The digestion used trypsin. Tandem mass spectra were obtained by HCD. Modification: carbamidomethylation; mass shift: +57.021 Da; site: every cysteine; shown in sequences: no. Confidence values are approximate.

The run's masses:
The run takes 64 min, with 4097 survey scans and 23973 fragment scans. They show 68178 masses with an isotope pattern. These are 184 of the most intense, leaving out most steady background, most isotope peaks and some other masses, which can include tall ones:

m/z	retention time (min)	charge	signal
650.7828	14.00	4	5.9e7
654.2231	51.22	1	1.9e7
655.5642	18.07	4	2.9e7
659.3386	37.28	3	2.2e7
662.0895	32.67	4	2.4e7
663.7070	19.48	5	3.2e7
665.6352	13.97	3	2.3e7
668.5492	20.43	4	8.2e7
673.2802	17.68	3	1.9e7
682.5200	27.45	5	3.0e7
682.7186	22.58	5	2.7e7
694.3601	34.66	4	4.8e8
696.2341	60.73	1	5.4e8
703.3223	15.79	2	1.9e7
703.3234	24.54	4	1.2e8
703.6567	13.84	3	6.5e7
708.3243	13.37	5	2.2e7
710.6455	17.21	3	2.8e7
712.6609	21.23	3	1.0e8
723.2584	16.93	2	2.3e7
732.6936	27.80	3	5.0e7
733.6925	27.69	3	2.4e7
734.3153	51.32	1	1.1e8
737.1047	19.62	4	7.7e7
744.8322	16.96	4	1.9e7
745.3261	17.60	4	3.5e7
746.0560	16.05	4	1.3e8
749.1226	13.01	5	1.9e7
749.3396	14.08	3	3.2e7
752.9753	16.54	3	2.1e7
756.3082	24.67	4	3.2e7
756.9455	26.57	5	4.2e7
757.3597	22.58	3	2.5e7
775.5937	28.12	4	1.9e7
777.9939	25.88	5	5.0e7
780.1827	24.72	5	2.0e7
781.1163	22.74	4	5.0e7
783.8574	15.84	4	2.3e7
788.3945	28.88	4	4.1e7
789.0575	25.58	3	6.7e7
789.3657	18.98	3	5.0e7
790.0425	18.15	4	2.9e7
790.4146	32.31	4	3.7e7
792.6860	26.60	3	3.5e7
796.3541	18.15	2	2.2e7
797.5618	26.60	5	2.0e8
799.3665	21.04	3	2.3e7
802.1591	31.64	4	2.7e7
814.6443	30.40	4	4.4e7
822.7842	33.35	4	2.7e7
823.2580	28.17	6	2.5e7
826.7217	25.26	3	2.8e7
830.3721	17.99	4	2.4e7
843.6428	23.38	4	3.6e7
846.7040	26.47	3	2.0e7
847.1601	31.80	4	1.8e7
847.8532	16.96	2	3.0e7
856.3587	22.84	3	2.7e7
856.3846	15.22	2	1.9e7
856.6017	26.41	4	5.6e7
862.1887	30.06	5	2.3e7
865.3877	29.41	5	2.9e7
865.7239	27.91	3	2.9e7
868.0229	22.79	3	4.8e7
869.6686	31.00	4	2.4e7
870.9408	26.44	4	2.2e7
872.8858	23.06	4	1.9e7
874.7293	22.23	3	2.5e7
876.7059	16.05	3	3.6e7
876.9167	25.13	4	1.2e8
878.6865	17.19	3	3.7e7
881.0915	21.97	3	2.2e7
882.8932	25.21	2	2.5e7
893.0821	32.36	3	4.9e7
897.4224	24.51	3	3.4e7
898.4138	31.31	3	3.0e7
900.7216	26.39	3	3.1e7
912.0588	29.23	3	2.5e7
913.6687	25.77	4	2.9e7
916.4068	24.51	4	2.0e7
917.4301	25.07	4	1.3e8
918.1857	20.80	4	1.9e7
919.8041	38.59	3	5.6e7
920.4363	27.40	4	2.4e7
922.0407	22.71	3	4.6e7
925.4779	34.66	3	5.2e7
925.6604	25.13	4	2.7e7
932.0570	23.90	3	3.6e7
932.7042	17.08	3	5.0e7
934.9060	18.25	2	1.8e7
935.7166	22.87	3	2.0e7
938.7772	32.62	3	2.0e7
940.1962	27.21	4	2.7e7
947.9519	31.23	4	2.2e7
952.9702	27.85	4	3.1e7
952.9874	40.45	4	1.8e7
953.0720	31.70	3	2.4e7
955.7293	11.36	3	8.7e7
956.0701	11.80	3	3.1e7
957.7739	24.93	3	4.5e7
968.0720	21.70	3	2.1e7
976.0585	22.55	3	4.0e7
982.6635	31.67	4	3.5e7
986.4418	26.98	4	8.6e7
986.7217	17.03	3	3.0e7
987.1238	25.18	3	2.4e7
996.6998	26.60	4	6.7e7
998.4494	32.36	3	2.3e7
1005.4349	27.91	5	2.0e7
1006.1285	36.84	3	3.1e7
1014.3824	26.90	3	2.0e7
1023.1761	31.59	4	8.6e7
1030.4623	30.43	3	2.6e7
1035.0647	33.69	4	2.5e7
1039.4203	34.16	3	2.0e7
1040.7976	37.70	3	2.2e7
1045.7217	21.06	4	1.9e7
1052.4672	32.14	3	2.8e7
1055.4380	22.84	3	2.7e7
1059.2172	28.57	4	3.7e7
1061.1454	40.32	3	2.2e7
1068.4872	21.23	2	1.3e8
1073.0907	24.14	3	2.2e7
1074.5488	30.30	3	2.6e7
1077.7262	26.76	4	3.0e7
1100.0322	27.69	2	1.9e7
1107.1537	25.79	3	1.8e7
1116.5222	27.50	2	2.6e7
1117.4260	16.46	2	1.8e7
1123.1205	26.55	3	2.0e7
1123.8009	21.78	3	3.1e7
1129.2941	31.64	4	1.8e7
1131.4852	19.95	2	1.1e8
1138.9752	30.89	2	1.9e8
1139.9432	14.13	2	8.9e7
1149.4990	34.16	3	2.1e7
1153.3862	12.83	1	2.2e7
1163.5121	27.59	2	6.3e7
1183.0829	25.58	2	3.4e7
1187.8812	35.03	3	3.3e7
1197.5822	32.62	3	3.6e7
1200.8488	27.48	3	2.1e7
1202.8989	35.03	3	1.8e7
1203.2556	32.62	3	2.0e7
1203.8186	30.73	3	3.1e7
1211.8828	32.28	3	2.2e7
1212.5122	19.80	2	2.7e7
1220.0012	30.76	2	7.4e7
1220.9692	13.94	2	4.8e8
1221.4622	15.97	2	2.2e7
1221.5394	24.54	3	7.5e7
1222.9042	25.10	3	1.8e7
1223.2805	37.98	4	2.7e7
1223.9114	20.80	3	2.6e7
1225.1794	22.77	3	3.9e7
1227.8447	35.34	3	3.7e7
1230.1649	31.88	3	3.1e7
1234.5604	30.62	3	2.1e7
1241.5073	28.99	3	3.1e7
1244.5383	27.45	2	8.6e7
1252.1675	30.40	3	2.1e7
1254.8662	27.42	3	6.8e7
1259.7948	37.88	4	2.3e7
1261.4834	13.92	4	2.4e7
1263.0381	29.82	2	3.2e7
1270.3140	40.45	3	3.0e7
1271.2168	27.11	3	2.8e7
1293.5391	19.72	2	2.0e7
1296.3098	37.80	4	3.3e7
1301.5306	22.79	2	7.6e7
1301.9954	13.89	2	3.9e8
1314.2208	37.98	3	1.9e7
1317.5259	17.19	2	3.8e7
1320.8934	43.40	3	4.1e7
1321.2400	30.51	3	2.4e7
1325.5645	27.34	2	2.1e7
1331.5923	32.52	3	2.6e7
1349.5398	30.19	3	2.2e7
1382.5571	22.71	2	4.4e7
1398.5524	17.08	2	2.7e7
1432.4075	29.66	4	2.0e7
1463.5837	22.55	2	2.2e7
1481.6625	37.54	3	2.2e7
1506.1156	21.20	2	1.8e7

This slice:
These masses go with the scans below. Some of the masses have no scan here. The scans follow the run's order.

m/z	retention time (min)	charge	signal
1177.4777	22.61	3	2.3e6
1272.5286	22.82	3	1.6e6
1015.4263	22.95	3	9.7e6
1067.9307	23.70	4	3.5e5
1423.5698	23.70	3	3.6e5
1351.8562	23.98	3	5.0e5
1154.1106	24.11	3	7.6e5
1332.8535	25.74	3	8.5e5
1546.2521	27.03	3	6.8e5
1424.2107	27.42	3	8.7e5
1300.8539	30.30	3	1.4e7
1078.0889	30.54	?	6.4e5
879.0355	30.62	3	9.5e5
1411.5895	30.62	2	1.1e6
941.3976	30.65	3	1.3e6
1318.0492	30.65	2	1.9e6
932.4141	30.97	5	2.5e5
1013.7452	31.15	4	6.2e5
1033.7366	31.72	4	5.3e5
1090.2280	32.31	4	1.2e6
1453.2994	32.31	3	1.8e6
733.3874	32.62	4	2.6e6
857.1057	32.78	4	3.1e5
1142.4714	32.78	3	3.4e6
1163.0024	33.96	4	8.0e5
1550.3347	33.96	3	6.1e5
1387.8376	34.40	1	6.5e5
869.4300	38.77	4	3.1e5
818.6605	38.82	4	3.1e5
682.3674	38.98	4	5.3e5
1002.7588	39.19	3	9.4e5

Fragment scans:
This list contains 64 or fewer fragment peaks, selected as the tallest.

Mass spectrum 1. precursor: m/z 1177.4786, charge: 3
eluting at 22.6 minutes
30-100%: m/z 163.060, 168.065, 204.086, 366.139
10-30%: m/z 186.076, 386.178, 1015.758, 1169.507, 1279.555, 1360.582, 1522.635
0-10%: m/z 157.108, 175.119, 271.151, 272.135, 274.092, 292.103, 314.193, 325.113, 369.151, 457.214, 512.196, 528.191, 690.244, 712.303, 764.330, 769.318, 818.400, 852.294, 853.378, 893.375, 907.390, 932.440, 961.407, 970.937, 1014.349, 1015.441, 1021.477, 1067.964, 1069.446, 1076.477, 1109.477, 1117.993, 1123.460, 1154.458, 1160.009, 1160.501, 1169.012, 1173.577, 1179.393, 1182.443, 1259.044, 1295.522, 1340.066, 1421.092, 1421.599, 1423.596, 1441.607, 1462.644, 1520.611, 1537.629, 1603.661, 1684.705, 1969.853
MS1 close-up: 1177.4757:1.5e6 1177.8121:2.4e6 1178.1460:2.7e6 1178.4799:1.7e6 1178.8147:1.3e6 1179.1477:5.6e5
Best candidate: RNDAGSYECEIQNPASANR, glycosylated (about 1378 Da of glycan, composition uncertain) - fairly high, 90%
Ions assigned: 157.11 [y1-H2O], 168.07 [HexNAc-2H2O], 175.12 [y1], 186.08 [HexNAc-H2O], 204.09 [HexNAc], 271.15 [b2], 272.14 [y2-NH3], 366.14 [HexHexNAc], 369.15 [b3-NH3], 386.18 [b3], 457.21 [b4], 528.19 [Hex2HexNAc], 712.30 [b12(2+)], 764.33 [b7], 769.32 [b13(2+)], 893.38 [b8], 907.39 [Y3(3+)], 961.41 [Y4(3+)], 1076.48 [Y0(2+)], 1154.46 [a10], 1182.44 [b10], 1279.56 [Y2(2+)], 1295.52 [b11], 1360.58 [Y3(2+)], 1423.60 [b12], 1441.61 [Y4(2+)], 1520.61 [b13-NH3], 1522.64 [Y5(2+)], 1537.63 [b13]

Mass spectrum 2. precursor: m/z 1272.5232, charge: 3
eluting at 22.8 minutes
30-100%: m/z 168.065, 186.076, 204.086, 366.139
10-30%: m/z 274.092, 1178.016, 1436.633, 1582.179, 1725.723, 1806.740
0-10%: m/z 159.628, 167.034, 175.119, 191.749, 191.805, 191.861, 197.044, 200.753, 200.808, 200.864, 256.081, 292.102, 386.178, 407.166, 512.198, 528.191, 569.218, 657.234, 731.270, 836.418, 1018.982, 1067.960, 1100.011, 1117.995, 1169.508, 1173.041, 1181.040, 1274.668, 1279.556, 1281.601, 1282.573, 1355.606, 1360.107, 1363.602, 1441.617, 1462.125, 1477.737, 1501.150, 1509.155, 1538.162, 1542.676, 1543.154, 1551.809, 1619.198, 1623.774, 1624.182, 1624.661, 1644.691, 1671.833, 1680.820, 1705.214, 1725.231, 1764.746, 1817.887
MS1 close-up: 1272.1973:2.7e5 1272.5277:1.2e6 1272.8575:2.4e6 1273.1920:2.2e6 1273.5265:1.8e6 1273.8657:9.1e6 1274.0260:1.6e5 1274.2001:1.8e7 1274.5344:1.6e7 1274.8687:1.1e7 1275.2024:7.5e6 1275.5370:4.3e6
Best candidate: none found

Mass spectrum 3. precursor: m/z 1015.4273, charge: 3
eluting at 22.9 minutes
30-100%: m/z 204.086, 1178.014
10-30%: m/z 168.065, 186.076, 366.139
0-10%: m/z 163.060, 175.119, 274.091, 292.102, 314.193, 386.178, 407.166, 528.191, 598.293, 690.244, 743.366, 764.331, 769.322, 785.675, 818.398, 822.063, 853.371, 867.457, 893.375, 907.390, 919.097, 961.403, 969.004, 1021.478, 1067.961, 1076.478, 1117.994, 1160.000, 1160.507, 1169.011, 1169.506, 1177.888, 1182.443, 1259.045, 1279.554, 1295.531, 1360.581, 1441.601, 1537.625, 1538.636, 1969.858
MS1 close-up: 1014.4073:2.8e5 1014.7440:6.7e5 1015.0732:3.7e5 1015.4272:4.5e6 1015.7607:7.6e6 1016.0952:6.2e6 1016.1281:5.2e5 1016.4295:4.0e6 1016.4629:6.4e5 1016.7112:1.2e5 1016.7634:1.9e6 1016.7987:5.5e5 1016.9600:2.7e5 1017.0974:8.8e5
Best candidate: RNDAGSYECEIQNPASANR, glycosylated (about 892 Da of glycan, composition uncertain) - fairly high, 90%
Ions assigned: 168.07 [HexNAc-2H2O], 175.12 [y1], 186.08 [HexNAc-H2O], 204.09 [HexNAc], 366.14 [HexHexNAc], 386.18 [b3], 528.19 [Hex2HexNAc], 598.29 [y6-NH3], 764.33 [b7], 769.32 [b13(2+)], 785.68 [Y1(3+)], 853.37 [b15(2+)], 893.38 [b8], 907.39 [Y3(3+)], 961.40 [Y4(3+)], 1076.48 [Y0(2+)], 1178.01 [Y1(2+)], 1182.44 [b10], 1279.55 [Y2(2+)], 1295.53 [b11], 1360.58 [Y3(2+)], 1441.60 [Y4(2+)], 1537.63 [b13], 1538.64 [b13 isotope]

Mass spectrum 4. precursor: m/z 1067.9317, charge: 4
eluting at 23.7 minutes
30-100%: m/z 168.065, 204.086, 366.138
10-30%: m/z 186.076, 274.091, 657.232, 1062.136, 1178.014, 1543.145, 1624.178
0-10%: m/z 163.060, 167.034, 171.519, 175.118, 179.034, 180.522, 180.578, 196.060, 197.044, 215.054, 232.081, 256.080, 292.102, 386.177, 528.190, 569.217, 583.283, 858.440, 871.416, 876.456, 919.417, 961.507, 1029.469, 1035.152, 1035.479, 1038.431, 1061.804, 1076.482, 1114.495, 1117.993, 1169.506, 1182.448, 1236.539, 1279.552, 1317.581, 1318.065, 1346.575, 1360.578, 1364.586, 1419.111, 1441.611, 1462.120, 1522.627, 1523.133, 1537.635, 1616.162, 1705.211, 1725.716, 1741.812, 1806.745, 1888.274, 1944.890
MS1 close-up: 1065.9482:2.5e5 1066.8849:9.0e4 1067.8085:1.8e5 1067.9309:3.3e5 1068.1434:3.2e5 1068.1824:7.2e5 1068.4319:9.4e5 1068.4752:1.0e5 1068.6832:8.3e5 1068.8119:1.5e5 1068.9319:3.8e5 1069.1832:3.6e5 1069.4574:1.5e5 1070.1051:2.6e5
Best candidate: RNDAGSYECEIQNPASAN(+2116.76)R - fairly high, 90%
Ions assigned: 168.07 [HexNAc-2H2O], 175.12 [y1], 186.08 [HexNAc-H2O], 204.09 [HexNAc], 274.09 [NeuAc-H2O], 292.10 [NeuAc], 366.14 [HexHexNAc], 386.18 [b3], 528.19 [Hex2HexNAc], 657.23 [HexHexNAcNeuAc], 1076.48 [Y0(2+)], 1178.01 [Y1(2+)], 1182.45 [b10], 1279.55 [Y2(2+)], 1360.58 [Y3(2+)], 1441.61 [Y4(2+)], 1522.63 [Y5(2+)], 1523.13 [Y5(2+) isotope], 1537.64 [b13]

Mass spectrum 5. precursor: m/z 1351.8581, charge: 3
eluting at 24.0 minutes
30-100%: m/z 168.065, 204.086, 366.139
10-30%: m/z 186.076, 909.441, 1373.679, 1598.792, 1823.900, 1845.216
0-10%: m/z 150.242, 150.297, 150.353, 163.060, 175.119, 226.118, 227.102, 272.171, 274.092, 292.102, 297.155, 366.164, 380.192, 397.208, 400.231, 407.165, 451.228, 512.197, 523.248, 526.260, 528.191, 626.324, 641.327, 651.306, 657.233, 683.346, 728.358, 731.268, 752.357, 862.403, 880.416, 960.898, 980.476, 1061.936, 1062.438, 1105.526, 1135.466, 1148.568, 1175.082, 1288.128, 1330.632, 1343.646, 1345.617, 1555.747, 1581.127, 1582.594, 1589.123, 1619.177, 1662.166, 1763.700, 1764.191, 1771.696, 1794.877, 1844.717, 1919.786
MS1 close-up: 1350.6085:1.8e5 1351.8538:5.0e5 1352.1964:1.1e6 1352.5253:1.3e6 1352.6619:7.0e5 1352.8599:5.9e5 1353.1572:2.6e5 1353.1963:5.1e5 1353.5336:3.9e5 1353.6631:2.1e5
Best candidate: NPCTSEQNCTSPFSYK plus an N-glycan near 2134 Da; its composition is open - fairly high, 90%
Ions assigned: 168.07 [HexNAc-2H2O], 186.08 [HexNAc-H2O], 204.09 [HexNAc], 366.14 [HexHexNAc], 397.21 [y3], 512.20 [HexHexNAcFuc], 526.26 [y4-H2O], 528.19 [Hex2HexNAc], 641.33 [y5], 728.36 [y6], 1061.94 [Y1(2+)], 1062.44 [Y1(2+) isotope], 1919.79 [Y0]

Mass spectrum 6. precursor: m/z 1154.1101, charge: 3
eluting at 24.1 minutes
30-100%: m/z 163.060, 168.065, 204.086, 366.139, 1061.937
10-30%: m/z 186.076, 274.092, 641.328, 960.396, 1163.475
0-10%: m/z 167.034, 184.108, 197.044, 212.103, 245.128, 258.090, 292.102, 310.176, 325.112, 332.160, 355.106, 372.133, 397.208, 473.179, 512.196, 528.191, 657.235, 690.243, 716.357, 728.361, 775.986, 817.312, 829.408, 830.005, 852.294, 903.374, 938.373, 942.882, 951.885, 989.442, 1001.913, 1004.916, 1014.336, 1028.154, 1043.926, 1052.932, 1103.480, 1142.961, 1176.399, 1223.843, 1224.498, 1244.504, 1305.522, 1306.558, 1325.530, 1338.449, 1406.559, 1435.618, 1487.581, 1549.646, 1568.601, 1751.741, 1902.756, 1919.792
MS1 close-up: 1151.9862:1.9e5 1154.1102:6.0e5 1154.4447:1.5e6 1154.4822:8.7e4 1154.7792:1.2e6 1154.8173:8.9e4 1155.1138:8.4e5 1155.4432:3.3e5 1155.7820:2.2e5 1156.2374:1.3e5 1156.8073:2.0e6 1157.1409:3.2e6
Best candidate: NPCTSEQNCTSPFSYK, glycosylated (about 1541 Da of glycan, composition uncertain) - fairly high, 90%
Ions assigned: 168.07 [HexNAc-2H2O], 184.11 [a2], 186.08 [HexNAc-H2O], 204.09 [HexNAc], 212.10 [b2], 245.13 [internal PF], 258.09 [internal PC], 310.18 [y2], 332.16 [internal SPF], 355.11 [b3-NH3], 366.14 [HexHexNAc], 372.13 [b3], 397.21 [y3], 473.18 [b4], 528.19 [Hex2HexNAc], 641.33 [y5], 728.36 [y6], 775.99 [Y2(3+)], 817.31 [b7], 829.41 [y7], 830.01 [Y3(3+)], 903.37 [y15(2+)], 960.40 [Y0(2+)], 989.44 [y8], 1061.94 [Y1(2+)], 1103.48 [y9], 1163.48 [Y2(2+)], 1244.50 [Y3(2+)], 1325.53 [Y4(2+)], 1406.56 [Y5(2+)], 1919.79 [Y0]

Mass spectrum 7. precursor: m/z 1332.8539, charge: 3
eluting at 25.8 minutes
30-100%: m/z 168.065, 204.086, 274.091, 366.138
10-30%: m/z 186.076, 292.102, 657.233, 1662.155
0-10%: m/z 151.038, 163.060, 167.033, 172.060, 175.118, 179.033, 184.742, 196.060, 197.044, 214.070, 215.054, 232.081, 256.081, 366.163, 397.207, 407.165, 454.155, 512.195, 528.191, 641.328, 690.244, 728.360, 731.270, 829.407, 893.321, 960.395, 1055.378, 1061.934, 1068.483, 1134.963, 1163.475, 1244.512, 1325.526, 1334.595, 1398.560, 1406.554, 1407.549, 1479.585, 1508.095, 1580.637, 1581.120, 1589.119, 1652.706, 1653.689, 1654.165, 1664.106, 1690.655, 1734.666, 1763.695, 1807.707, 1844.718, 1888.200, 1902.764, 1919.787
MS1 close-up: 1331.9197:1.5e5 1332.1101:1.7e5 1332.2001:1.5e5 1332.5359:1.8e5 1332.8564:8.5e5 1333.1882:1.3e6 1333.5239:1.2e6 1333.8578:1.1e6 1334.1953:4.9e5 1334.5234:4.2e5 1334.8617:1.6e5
Best candidate: NPCTSEQNCTSPFSYK with an N-glycan of about 2077 Da, composition not settled - fairly high, 90%
Ions assigned: 168.07 [HexNAc-2H2O], 186.08 [HexNAc-H2O], 204.09 [HexNAc], 366.14 [HexHexNAc], 397.21 [y3], 512.20 [HexHexNAcFuc], 528.19 [Hex2HexNAc], 641.33 [y5], 728.36 [y6], 829.41 [y7], 960.40 [Y0(2+)], 1061.93 [Y1(2+)], 1134.96 [Y1+Fuc(2+)], 1163.48 [Y2(2+)], 1244.51 [Y3(2+)], 1325.53 [Y4(2+)], 1406.55 [Y5(2+)], 1690.66 [y14-H2O], 1919.79 [Y0]

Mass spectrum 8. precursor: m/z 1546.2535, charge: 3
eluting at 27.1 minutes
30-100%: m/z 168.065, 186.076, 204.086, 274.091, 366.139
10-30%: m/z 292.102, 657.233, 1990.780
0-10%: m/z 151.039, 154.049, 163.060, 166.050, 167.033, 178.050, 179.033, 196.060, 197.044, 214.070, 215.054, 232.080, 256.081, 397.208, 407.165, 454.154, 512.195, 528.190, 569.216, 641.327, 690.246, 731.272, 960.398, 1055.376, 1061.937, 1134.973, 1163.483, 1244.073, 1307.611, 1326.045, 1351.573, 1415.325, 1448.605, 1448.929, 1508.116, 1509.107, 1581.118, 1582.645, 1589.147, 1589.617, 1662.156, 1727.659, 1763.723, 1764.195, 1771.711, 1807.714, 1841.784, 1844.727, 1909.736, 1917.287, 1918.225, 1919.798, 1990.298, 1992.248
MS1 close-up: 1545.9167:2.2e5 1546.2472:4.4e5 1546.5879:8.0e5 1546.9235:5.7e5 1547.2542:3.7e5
Best candidate: unidentified

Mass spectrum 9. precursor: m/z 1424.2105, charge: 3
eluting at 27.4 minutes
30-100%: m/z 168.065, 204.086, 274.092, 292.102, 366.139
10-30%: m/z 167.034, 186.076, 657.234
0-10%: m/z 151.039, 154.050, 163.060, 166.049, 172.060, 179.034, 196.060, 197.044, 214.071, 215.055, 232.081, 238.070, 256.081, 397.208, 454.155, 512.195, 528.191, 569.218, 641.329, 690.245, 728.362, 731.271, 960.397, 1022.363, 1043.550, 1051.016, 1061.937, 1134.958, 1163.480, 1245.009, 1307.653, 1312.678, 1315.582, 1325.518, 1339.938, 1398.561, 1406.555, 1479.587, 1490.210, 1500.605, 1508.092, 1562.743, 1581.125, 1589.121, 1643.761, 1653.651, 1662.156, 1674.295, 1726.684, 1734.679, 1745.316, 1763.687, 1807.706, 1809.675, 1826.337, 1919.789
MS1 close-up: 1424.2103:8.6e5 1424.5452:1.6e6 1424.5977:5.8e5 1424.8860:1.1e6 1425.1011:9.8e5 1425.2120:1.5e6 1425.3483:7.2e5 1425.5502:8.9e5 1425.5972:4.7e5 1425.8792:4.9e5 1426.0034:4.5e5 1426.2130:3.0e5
Best candidate: NPCTSEQN(+2350.83)CTSPFSYK - fairly high, 90%
Ions assigned: 168.07 [HexNAc-2H2O], 186.08 [HexNAc-H2O], 204.09 [HexNAc], 274.09 [NeuAc-H2O], 292.10 [NeuAc], 366.14 [HexHexNAc], 397.21 [y3], 512.20 [HexHexNAcFuc], 528.19 [Hex2HexNAc], 641.33 [y5], 657.23 [HexHexNAcNeuAc], 728.36 [y6], 960.40 [Y0(2+)], 1061.94 [Y1(2+)], 1134.96 [Y1+Fuc(2+)], 1163.48 [Y2(2+)], 1325.52 [Y4(2+)], 1406.56 [Y5(2+)], 1919.79 [Y0]

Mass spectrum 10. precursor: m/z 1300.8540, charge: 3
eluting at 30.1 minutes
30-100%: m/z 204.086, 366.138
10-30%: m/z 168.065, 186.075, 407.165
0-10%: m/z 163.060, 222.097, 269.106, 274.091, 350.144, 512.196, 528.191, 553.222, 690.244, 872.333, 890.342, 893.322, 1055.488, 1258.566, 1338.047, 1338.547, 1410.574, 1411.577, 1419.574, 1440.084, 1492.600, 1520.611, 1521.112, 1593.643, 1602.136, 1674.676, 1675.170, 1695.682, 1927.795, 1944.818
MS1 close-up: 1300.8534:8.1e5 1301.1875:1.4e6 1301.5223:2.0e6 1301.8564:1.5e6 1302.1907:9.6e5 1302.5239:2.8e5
Best candidate: no confident match

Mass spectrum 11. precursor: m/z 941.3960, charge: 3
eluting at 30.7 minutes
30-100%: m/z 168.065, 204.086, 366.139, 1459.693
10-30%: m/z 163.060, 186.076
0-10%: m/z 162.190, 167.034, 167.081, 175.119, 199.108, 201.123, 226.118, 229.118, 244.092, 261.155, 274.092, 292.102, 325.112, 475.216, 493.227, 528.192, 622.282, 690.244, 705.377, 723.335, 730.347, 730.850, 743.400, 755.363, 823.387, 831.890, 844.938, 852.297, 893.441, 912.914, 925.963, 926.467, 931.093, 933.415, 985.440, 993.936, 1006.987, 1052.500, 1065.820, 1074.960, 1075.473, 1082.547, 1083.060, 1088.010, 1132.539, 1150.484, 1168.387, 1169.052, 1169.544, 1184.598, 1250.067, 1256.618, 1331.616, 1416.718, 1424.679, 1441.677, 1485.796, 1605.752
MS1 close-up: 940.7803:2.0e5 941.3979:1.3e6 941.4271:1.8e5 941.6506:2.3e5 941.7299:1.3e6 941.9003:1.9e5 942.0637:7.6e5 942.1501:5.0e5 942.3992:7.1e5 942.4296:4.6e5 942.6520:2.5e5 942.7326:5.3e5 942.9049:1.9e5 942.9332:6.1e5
Best candidate: DIYTFDGALNK carrying about 1566 Da of N-glycan of unsettled composition - fairly high, 90%
Ions assigned: 168.07 [HexNAc-2H2O], 186.08 [HexNAc-H2O], 201.12 [a2], 204.09 [HexNAc], 229.12 [b2], 244.09 [internal DGA], 261.16 [y2], 366.14 [HexHexNAc], 475.22 [b4-H2O], 493.23 [b4], 528.19 [Hex2HexNAc], 622.28 [b5-H2O], 730.35 [Y1(2+)], 730.85 [Y1(2+) isotope], 831.89 [Y2(2+)], 912.91 [Y3(2+)], 993.94 [Y4(2+)], 1074.96 [Y5(2+)], 1256.62 [Y0], 1459.69 [Y1], 1605.75 [Y1+Fuc]

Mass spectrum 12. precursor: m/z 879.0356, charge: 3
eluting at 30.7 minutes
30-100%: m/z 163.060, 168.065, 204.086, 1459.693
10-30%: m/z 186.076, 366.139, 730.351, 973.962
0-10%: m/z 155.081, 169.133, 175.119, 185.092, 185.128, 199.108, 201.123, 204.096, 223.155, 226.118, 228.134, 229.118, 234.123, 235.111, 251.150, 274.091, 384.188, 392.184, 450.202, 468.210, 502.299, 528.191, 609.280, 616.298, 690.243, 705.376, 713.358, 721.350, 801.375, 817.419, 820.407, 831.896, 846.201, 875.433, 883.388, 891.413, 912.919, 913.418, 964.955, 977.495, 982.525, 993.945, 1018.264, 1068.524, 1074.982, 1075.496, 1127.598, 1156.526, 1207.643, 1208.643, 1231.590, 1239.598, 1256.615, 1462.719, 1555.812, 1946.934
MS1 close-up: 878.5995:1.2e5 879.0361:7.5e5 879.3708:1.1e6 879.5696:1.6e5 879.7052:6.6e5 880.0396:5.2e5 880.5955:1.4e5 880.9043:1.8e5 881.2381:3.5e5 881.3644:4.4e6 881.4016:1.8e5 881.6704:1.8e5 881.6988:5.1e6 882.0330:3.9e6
Best candidate: DIYTFDGALN(+1378.48)K - fairly high, 90%
Ions assigned: 168.07 [HexNAc-2H2O], 185.13 [internal AL], 186.08 [HexNAc-H2O], 201.12 [a2], 204.09 [HexNAc], 228.13 [internal LN], 229.12 [b2], 366.14 [HexHexNAc], 392.18 [b3], 502.30 [y5], 528.19 [Hex2HexNAc], 730.35 [Y1(2+)], 831.90 [Y2(2+)], 883.39 [b8], 912.92 [Y3(2+)], 913.42 [Y3(2+) isotope], 993.95 [Y4(2+)], 1074.98 [Y5(2+)], 1256.62 [Y0], 1459.69 [Y1]

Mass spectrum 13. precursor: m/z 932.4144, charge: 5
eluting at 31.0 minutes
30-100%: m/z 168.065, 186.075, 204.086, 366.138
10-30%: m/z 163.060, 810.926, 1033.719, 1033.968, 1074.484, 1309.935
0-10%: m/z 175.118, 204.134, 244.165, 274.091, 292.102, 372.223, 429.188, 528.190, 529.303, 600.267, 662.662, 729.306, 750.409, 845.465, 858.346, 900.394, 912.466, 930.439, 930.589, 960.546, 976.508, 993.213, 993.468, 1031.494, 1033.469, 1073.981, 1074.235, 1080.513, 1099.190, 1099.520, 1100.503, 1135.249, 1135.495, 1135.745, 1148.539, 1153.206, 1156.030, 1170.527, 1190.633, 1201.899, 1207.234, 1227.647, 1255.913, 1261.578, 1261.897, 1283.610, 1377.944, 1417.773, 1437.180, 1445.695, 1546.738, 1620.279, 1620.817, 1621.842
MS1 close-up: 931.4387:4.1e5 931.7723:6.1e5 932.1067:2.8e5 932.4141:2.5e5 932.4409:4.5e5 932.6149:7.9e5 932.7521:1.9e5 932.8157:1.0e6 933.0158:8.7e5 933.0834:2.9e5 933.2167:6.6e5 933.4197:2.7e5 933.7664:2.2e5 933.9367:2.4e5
Best candidate: YQHLATLAHNQSEIIAQLEEHCQR plus an N-glycan near 1769 Da; its composition is open - fairly high, 90%
Ions assigned: 168.07 [HexNAc-2H2O], 175.12 [y1], 186.08 [HexNAc-H2O], 204.09 [HexNAc], 366.14 [HexHexNAc], 429.19 [b3], 528.19 [Hex2HexNAc], 600.27 [y4], 729.31 [y5], 858.35 [y6], 1031.49 [Y1(3+)], 1099.19 [Y2(3+)], 1099.52 [Y2(3+) isotope], 1153.21 [Y3(3+)], 1170.53 [y9], 1207.23 [Y4(3+)], 1283.61 [y10], 1546.74 [Y1(2+)]

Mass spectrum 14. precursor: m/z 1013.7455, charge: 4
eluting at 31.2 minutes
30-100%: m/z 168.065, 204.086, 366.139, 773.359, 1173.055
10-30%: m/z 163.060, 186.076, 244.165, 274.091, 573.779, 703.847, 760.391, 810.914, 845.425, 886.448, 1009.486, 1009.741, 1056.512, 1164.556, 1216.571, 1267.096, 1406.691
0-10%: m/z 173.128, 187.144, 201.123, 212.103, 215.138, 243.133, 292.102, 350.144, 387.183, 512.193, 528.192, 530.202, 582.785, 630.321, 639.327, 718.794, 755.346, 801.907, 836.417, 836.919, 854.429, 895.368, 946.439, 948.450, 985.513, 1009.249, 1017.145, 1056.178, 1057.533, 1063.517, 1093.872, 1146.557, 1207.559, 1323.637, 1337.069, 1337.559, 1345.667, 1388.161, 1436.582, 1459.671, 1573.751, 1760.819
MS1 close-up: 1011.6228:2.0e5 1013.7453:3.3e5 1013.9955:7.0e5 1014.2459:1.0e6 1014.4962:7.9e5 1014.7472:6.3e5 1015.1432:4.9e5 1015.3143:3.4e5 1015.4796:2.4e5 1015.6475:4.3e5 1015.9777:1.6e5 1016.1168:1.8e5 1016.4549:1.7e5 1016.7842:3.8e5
Best candidate: VTPDHVQNTATLEITSPTTESPHSYTSTAVIPNCGTPK - fairly high, 90%
Ions assigned: 173.13 [a2], 187.14 [internal TL-CO], 201.12 [b2], 212.10 [internal PN], 215.14 [internal TL], 243.13 [internal LE], 244.17 [y2], 350.14 [internal PDH], 387.18 [y7(2+)], 530.20 [internal PNCGT], 573.78 [b11-H2O(2+)], 582.79 [b11(2+)], 630.32 [b12-H2O(2+)], 639.33 [b12(2+)], 703.85 [b13(2+)], 755.35 [y7-H2O], 760.39 [b14(2+)], 773.36 [y7], 801.91 [b15-H2O(2+)], 810.91 [b15(2+)], 845.43 [b16-H2O(2+)], 854.43 [b16(2+)], 886.45 [y8], 985.51 [y9], 1009.25 [p-H2O(4+)], 1009.49 [p-NH3(4+)], 1009.74 [p-NH3(4+) isotope], 1056.18 [b30(3+)], 1056.51 [b30(3+) isotope], 1063.52 [b10], 1093.87 [b31(3+)], 1146.56 [b11-H2O], 1164.56 [b11], 1173.06 [y22(2+)], 1207.56 [y23-H2O(2+)], 1216.57 [y23(2+)], 1267.10 [y24(2+)], 1323.64 [y25(2+)], 1345.67 [y13], 1388.16 [y26(2+)], 1406.69 [b13]

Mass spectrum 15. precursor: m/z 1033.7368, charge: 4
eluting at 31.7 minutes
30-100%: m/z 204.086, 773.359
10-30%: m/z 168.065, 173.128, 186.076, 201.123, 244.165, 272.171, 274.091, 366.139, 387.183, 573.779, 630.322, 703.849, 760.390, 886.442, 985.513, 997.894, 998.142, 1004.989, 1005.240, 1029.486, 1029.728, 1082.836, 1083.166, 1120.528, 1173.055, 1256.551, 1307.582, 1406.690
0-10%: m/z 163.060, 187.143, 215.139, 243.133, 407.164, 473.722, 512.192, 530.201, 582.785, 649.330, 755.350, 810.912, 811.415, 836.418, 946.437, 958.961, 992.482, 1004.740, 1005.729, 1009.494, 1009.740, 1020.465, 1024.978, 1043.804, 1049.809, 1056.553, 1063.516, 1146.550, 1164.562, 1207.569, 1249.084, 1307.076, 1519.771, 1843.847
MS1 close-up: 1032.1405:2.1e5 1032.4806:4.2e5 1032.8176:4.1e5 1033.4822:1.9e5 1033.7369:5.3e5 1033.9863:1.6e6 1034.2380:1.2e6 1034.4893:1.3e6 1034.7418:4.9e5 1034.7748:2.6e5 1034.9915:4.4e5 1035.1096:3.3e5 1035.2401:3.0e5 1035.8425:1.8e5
Against scan 14, this peptide measures about 79.97 Da heavier. The peaks in common include that scan's b14(2+), b15(2+), y2, y7, y7(2+), y8, y9 and y22(2+). Shifted by that mass, divided by the ion's charge: scan 14's b30(3+) to 1082.84, b31(3+) to 1120.53, y23(2+) to 1256.55, y24(2+) to 1307.08.
Best candidate: VTPDHVQNTATLEITS(+79.97)PTTESPHSYTSTAVIPNCGTPK - fairly high, 85%; alternatively anything else - very low, 15%
Ions assigned: 173.13 [a2], 187.14 [internal TL-CO], 201.12 [b2], 215.14 [internal TL], 243.13 [internal LE], 244.17 [y2], 387.18 [y7(2+)], 530.20 [internal PNCGT], 573.78 [b11-H2O(2+)], 582.79 [b11(2+)], 630.32 [b12-H2O(2+)], 649.33 [b6], 703.85 [b13(2+)], 755.35 [y7-H2O], 760.39 [b14(2+)], 773.36 [y7], 810.91 [b15(2+)], 811.42 [b15(2+) isotope], 886.44 [y8], 958.96 [y18(2+)], 985.51 [y9], 992.48 [b9], 1029.49 [p-NH3(4+)], 1029.73 [p-NH3(4+) isotope], 1049.81 [b29(3+)], 1056.55 [y10], 1063.52 [b10], 1082.84 [b30(3+)], 1083.17 [b30(3+) isotope], 1120.53 [b31(3+)], 1146.55 [b11-H2O], 1164.56 [b11], 1173.06 [y22(2+)], 1207.57 [y23-H3PO4(2+)], 1256.55 [y23(2+)], 1307.08 [y24(2+)], 1307.58 [y24(2+) isotope], 1406.69 [b13], 1519.77 [b14]

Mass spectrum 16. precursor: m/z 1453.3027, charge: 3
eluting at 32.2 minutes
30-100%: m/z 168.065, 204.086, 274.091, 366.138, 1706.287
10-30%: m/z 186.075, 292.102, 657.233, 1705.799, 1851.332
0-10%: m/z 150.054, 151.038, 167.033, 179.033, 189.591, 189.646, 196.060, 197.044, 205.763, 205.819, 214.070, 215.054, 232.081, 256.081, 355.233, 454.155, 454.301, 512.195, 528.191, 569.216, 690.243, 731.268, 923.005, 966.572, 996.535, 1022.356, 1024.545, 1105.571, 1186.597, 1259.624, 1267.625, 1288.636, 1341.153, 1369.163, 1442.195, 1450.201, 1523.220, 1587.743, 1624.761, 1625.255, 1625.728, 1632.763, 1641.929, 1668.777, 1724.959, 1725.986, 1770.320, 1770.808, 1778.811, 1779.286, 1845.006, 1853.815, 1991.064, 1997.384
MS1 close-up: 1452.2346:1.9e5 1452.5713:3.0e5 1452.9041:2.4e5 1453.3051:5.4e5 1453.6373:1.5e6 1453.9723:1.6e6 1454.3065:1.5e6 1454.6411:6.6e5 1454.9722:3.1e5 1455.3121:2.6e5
Best candidate: LLQVVYLHSNN(+2715.96)ITK - fairly high, 90%
Ions assigned: 168.07 [HexNAc-2H2O], 186.08 [HexNAc-H2O], 204.09 [HexNAc], 274.09 [NeuAc-H2O], 292.10 [NeuAc], 355.23 [b3], 366.14 [HexHexNAc], 454.30 [b4], 512.20 [HexHexNAcFuc], 528.19 [Hex2HexNAc], 657.23 [HexHexNAcNeuAc], 923.01 [Y1(2+)], 966.57 [b8], 1024.55 [Y2(2+)], 1105.57 [Y3(2+)], 1186.60 [Y4(2+)], 1267.63 [Y5(2+)], 1641.93 [Y0], 1845.01 [Y1], 1991.06 [Y1+Fuc]

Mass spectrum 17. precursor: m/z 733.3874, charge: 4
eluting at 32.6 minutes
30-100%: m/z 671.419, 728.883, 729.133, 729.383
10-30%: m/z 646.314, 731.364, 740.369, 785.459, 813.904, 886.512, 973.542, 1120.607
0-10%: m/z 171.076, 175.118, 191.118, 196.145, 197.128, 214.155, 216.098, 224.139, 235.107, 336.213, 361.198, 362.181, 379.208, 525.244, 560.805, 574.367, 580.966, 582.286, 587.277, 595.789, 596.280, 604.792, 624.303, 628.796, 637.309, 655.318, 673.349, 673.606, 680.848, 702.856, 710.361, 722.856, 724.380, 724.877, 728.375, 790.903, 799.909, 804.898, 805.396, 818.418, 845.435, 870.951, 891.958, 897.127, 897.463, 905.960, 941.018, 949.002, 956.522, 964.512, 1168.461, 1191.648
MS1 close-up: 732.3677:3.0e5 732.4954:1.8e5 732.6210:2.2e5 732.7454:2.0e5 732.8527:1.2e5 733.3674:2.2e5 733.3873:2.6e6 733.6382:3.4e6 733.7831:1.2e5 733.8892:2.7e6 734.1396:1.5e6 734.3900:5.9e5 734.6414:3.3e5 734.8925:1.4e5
Best candidate: QLHYVGHSQGTTIGFIAFSTNPSLAKR - high, 99%
Ions assigned: 175.12 [y1], 214.16 [a2], 216.10 [internal SQ], 224.14 [b2-H2O], 235.11 [internal FS], 336.21 [y6(2+)], 361.20 [b3-H2O], 362.18 [b3-NH3], 379.21 [b3], 525.24 [b4-NH3], 560.81 [y10(2+)], 574.37 [y5], 595.79 [b11-H2O(2+)], 596.28 [b11-NH3(2+)], 604.79 [b11(2+)], 646.31 [b12-H2O(2+)], 655.32 [b12(2+)], 671.42 [y6], 702.86 [b13-H2O(2+)], 728.88 [p-H2O(4+)], 729.13 [p-NH3(4+)], 729.38 [p-NH3(4+) isotope], 731.36 [b14-H2O(2+)], 740.37 [b14(2+)], 785.46 [y7], 804.90 [b15-H2O(2+)], 805.40 [b15-NH3(2+)], 813.90 [b15(2+)], 886.51 [y8], 897.13 [y25(3+)], 897.46 [y25(3+) isotope], 905.96 [b17(2+)], 941.02 [y18(2+)], 956.52 [y9-NH3], 973.54 [y9], 1120.61 [y10], 1191.65 [y11]

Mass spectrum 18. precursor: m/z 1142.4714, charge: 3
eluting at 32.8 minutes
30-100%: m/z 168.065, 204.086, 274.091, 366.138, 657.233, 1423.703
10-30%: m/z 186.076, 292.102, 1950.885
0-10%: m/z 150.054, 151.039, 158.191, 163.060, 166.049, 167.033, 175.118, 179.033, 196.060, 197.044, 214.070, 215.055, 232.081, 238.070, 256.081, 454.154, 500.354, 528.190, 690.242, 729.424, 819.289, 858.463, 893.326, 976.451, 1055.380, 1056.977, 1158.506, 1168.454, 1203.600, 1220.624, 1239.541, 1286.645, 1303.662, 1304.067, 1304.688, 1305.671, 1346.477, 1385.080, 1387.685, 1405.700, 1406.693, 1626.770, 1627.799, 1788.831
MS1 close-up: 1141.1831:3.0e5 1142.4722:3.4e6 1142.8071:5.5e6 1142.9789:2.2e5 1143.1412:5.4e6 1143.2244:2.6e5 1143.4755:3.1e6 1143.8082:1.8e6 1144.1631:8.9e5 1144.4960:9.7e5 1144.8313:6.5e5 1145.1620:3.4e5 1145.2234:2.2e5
Best candidate: N(+2204.77)FTENDLLVR - fairly high, 90%
Ions assigned: 168.07 [HexNAc-2H2O], 175.12 [y1], 186.08 [HexNAc-H2O], 204.09 [HexNAc], 274.09 [NeuAc-H2O], 292.10 [NeuAc], 366.14 [HexHexNAc], 500.35 [y4], 528.19 [Hex2HexNAc], 657.23 [HexHexNAcNeuAc], 729.42 [y6], 858.46 [y7], 1056.98 [Y5(2+)], 1220.62 [Y0], 1423.70 [Y1], 1626.77 [Y2], 1788.83 [Y3], 1950.89 [Y4]

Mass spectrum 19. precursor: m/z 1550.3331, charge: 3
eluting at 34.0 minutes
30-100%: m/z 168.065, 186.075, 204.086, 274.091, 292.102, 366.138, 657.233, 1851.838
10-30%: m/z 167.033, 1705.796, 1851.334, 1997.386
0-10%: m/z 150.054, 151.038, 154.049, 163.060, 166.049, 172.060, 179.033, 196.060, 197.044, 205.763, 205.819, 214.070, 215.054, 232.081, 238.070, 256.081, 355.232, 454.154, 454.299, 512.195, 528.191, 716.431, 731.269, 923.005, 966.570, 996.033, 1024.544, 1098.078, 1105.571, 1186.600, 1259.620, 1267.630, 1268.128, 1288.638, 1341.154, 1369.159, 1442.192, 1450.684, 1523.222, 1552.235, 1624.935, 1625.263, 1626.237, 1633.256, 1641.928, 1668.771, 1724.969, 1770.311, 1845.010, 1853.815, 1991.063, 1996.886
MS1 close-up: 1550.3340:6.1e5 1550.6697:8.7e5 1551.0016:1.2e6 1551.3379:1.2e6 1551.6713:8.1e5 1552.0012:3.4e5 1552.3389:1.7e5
Best candidate: LLQVVYLHSNN(+3007.06)ITK - fairly high, 90%
Ions assigned: 168.07 [HexNAc-2H2O], 186.08 [HexNAc-H2O], 204.09 [HexNAc], 274.09 [NeuAc-H2O], 292.10 [NeuAc], 355.23 [b3], 366.14 [HexHexNAc], 454.30 [b4], 512.20 [HexHexNAcFuc], 528.19 [Hex2HexNAc], 657.23 [HexHexNAcNeuAc], 716.43 [b6], 923.01 [Y1(2+)], 966.57 [b8], 996.03 [Y1+Fuc(2+)], 1024.54 [Y2(2+)], 1105.57 [Y3(2+)], 1186.60 [Y4(2+)], 1267.63 [Y5(2+)], 1268.13 [Y5(2+) isotope], 1641.93 [Y0], 1845.01 [Y1], 1991.06 [Y1+Fuc]

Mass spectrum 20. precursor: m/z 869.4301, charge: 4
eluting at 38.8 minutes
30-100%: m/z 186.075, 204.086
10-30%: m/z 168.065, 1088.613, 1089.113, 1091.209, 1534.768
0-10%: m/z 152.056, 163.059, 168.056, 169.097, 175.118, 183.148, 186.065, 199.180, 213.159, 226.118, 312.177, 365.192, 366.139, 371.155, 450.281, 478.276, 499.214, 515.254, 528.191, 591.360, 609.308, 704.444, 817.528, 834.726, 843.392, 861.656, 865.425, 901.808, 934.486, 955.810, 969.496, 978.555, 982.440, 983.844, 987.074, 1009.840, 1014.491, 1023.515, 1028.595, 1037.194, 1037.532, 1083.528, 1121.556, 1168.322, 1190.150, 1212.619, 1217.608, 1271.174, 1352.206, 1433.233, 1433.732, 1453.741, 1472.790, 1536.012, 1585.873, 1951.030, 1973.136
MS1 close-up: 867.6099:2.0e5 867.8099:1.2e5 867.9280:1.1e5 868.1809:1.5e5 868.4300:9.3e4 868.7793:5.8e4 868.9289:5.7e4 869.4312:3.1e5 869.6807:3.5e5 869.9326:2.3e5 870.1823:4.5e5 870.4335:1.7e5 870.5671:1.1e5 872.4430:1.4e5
Best candidate: ILNHLLLFVN(+1501.56)QTLAAHR - fairly high, 90%
Ions assigned: 168.07 [HexNAc-2H2O], 175.12 [y1], 186.08 [HexNAc-H2O], 199.18 [a2], 204.09 [HexNAc], 312.18 [y2], 365.19 [internal LNH], 366.14 [HexHexNAc], 450.28 [a4], 478.28 [b4], 528.19 [Hex2HexNAc], 591.36 [b5], 704.44 [b6], 817.53 [b7], 901.81 [Y4(3+)], 987.07 [Y0(2+)], 1088.61 [Y1(2+)], 1089.11 [Y1(2+) isotope], 1190.15 [Y2(2+)], 1271.17 [Y3(2+)], 1352.21 [Y4(2+)], 1433.23 [Y5(2+)], 1433.73 [Y5(2+) isotope], 1973.14 [Y0]

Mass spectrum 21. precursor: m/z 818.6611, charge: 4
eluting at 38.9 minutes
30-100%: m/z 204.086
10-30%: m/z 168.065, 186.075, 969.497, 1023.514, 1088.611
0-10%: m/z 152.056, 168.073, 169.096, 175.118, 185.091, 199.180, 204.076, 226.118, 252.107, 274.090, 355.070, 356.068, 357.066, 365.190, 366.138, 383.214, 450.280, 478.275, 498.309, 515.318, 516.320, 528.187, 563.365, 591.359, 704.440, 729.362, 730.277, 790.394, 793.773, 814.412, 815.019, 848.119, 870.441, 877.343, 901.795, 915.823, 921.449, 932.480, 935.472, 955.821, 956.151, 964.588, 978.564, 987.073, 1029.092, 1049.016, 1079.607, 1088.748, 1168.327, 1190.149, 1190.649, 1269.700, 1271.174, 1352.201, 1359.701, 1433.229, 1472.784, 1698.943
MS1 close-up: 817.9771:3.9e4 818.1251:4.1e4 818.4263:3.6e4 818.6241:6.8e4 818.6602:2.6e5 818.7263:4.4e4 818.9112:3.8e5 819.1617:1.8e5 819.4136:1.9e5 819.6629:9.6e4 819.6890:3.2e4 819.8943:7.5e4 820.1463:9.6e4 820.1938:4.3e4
Best candidate: ILNHLLLFVN(+1298.48)QTLAAHR - fairly high, 90%
Ions assigned: 168.07 [HexNAc-2H2O], 175.12 [y1], 186.08 [HexNAc-H2O], 199.18 [a2], 204.09 [HexNAc], 252.11 [internal NH], 365.19 [internal LNH], 366.14 [HexHexNAc], 383.21 [y3], 450.28 [a4], 478.28 [b4], 528.19 [Hex2HexNAc], 563.37 [a5], 591.36 [b5], 704.44 [b6], 793.77 [Y2(3+)], 901.80 [Y4(3+)], 955.82 [Y5(3+)], 956.15 [Y5(3+) isotope], 964.59 [b8], 987.07 [Y0(2+)], 1088.61 [Y1(2+)], 1190.15 [Y2(2+)], 1190.65 [Y2(2+) isotope], 1269.70 [y11], 1271.17 [Y3(2+)], 1352.20 [Y4(2+)], 1433.23 [Y5(2+)]

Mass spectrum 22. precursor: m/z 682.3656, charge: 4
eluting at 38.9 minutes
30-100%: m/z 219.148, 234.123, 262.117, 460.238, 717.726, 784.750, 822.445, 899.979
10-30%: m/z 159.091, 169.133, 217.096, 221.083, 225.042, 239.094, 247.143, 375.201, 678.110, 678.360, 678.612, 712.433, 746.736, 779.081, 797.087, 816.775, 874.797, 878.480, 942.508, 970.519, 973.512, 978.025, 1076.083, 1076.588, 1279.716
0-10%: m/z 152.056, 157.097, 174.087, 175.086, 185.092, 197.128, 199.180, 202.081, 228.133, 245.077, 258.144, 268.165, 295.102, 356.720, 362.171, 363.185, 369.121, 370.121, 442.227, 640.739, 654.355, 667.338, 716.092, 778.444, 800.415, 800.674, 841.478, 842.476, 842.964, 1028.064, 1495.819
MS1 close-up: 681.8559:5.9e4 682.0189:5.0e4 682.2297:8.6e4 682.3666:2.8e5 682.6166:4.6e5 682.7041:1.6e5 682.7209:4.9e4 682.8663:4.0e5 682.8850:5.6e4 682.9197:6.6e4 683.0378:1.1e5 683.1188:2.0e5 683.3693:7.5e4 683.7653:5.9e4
Best candidate: NFINSPVAQADWAAKRLVWVPSEK - fairly high, 90%
Ions assigned: 157.10 [internal SP-CO], 159.09 [immonium W], 169.13 [internal PV-CO], 174.09 [internal NS-CO], 185.09 [internal SP], 197.13 [internal PV], 202.08 [internal NS], 228.13 [internal IN], 234.12 [a2], 258.14 [y2-H2O], 262.12 [b2], 268.17 [internal PVA], 363.19 [y3], 375.20 [b3], 442.23 [y4-H2O], 460.24 [y4], 678.11 [p-NH3(4+)], 678.36 [p-NH3(4+) isotope], 678.61 [p-NH3(4+) 2nd isotope], 717.73 [y19(3+)], 746.74 [y20(3+)], 784.75 [y21(3+)], 822.45 [y22(3+)], 842.96 [y14(2+)], 878.48 [y15(2+)], 942.51 [y16(2+)], 978.03 [y17(2+)], 1076.08 [y19(2+)], 1076.59 [y19(2+) isotope]

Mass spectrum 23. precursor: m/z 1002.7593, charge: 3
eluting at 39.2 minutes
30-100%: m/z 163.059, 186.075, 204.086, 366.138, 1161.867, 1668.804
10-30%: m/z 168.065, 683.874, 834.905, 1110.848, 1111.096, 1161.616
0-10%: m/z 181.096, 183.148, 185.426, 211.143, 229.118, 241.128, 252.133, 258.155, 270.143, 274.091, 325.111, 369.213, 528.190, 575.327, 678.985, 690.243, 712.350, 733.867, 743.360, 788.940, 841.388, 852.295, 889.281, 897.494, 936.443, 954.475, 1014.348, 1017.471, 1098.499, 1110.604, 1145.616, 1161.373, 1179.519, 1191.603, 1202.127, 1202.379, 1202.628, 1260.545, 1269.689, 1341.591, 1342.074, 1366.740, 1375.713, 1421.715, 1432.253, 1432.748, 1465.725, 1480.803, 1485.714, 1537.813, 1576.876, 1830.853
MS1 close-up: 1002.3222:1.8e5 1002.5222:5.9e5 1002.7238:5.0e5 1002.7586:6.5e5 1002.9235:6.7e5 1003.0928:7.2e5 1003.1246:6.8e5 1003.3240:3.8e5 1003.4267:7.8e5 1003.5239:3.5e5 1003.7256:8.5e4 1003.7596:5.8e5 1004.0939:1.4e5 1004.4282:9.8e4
Best candidate: no confident match

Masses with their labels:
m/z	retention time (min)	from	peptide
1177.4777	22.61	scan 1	RNDAGSYECEIQNPASANR, glycosylated (about 1378 Da of glycan, composition uncertain)
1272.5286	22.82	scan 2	unknown
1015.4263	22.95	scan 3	RNDAGSYECEIQNPASANR plus an N-glycan near 892 Da; its composition is open
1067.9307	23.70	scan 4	RNDAGSYECEIQNPASAN(+2116.76)R
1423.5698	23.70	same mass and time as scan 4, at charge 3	RNDAGSYECEIQNPASAN(+2116.76)R
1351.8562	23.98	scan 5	NPCTSEQNCTSPFSYK, glycosylated (about 2134 Da of glycan, composition uncertain)
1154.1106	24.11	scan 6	NPCTSEQNCTSPFSYK, glycosylated (about 1541 Da of glycan, composition uncertain)
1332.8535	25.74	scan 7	NPCTSEQNCTSPFSYK, glycosylated (about 2077 Da of glycan, composition uncertain)
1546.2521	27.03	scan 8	unknown
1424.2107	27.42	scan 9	NPCTSEQN(+2350.83)CTSPFSYK
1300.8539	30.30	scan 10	unknown
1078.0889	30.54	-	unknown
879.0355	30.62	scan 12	DIYTFDGALN(+1378.48)K
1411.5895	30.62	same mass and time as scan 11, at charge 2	DIYTFDGALNK, glycosylated (about 1566 Da of glycan, composition uncertain)
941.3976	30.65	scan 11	DIYTFDGALNK plus an N-glycan near 1566 Da; its composition is open
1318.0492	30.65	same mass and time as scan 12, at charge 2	DIYTFDGALN(+1378.48)K
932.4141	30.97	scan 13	YQHLATLAHNQSEIIAQLEEHCQR with an N-glycan of about 1769 Da, composition not settled
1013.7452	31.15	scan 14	VTPDHVQNTATLEITSPTTESPHSYTSTAVIPNCGTPK
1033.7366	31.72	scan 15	VTPDHVQNTATLEITS(+79.97)PTTESPHSYTSTAVIPNCGTPK
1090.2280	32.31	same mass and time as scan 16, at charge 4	LLQVVYLHSNN(+2715.96)ITK
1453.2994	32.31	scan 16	LLQVVYLHSNN(+2715.96)ITK
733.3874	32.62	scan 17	QLHYVGHSQGTTIGFIAFSTNPSLAKR
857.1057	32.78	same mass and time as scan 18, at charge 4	N(+2204.77)FTENDLLVR
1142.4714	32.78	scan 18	N(+2204.77)FTENDLLVR
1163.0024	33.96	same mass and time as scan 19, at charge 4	LLQVVYLHSNN(+3007.06)ITK
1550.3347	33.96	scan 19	LLQVVYLHSNN(+3007.06)ITK
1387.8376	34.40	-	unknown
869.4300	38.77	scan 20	ILNHLLLFVN(+1501.56)QTLAAHR
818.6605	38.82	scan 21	ILNHLLLFVN(+1298.48)QTLAAHR
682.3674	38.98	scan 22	NFINSPVAQADWAAKRLVWVPSEK
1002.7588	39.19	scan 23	unknown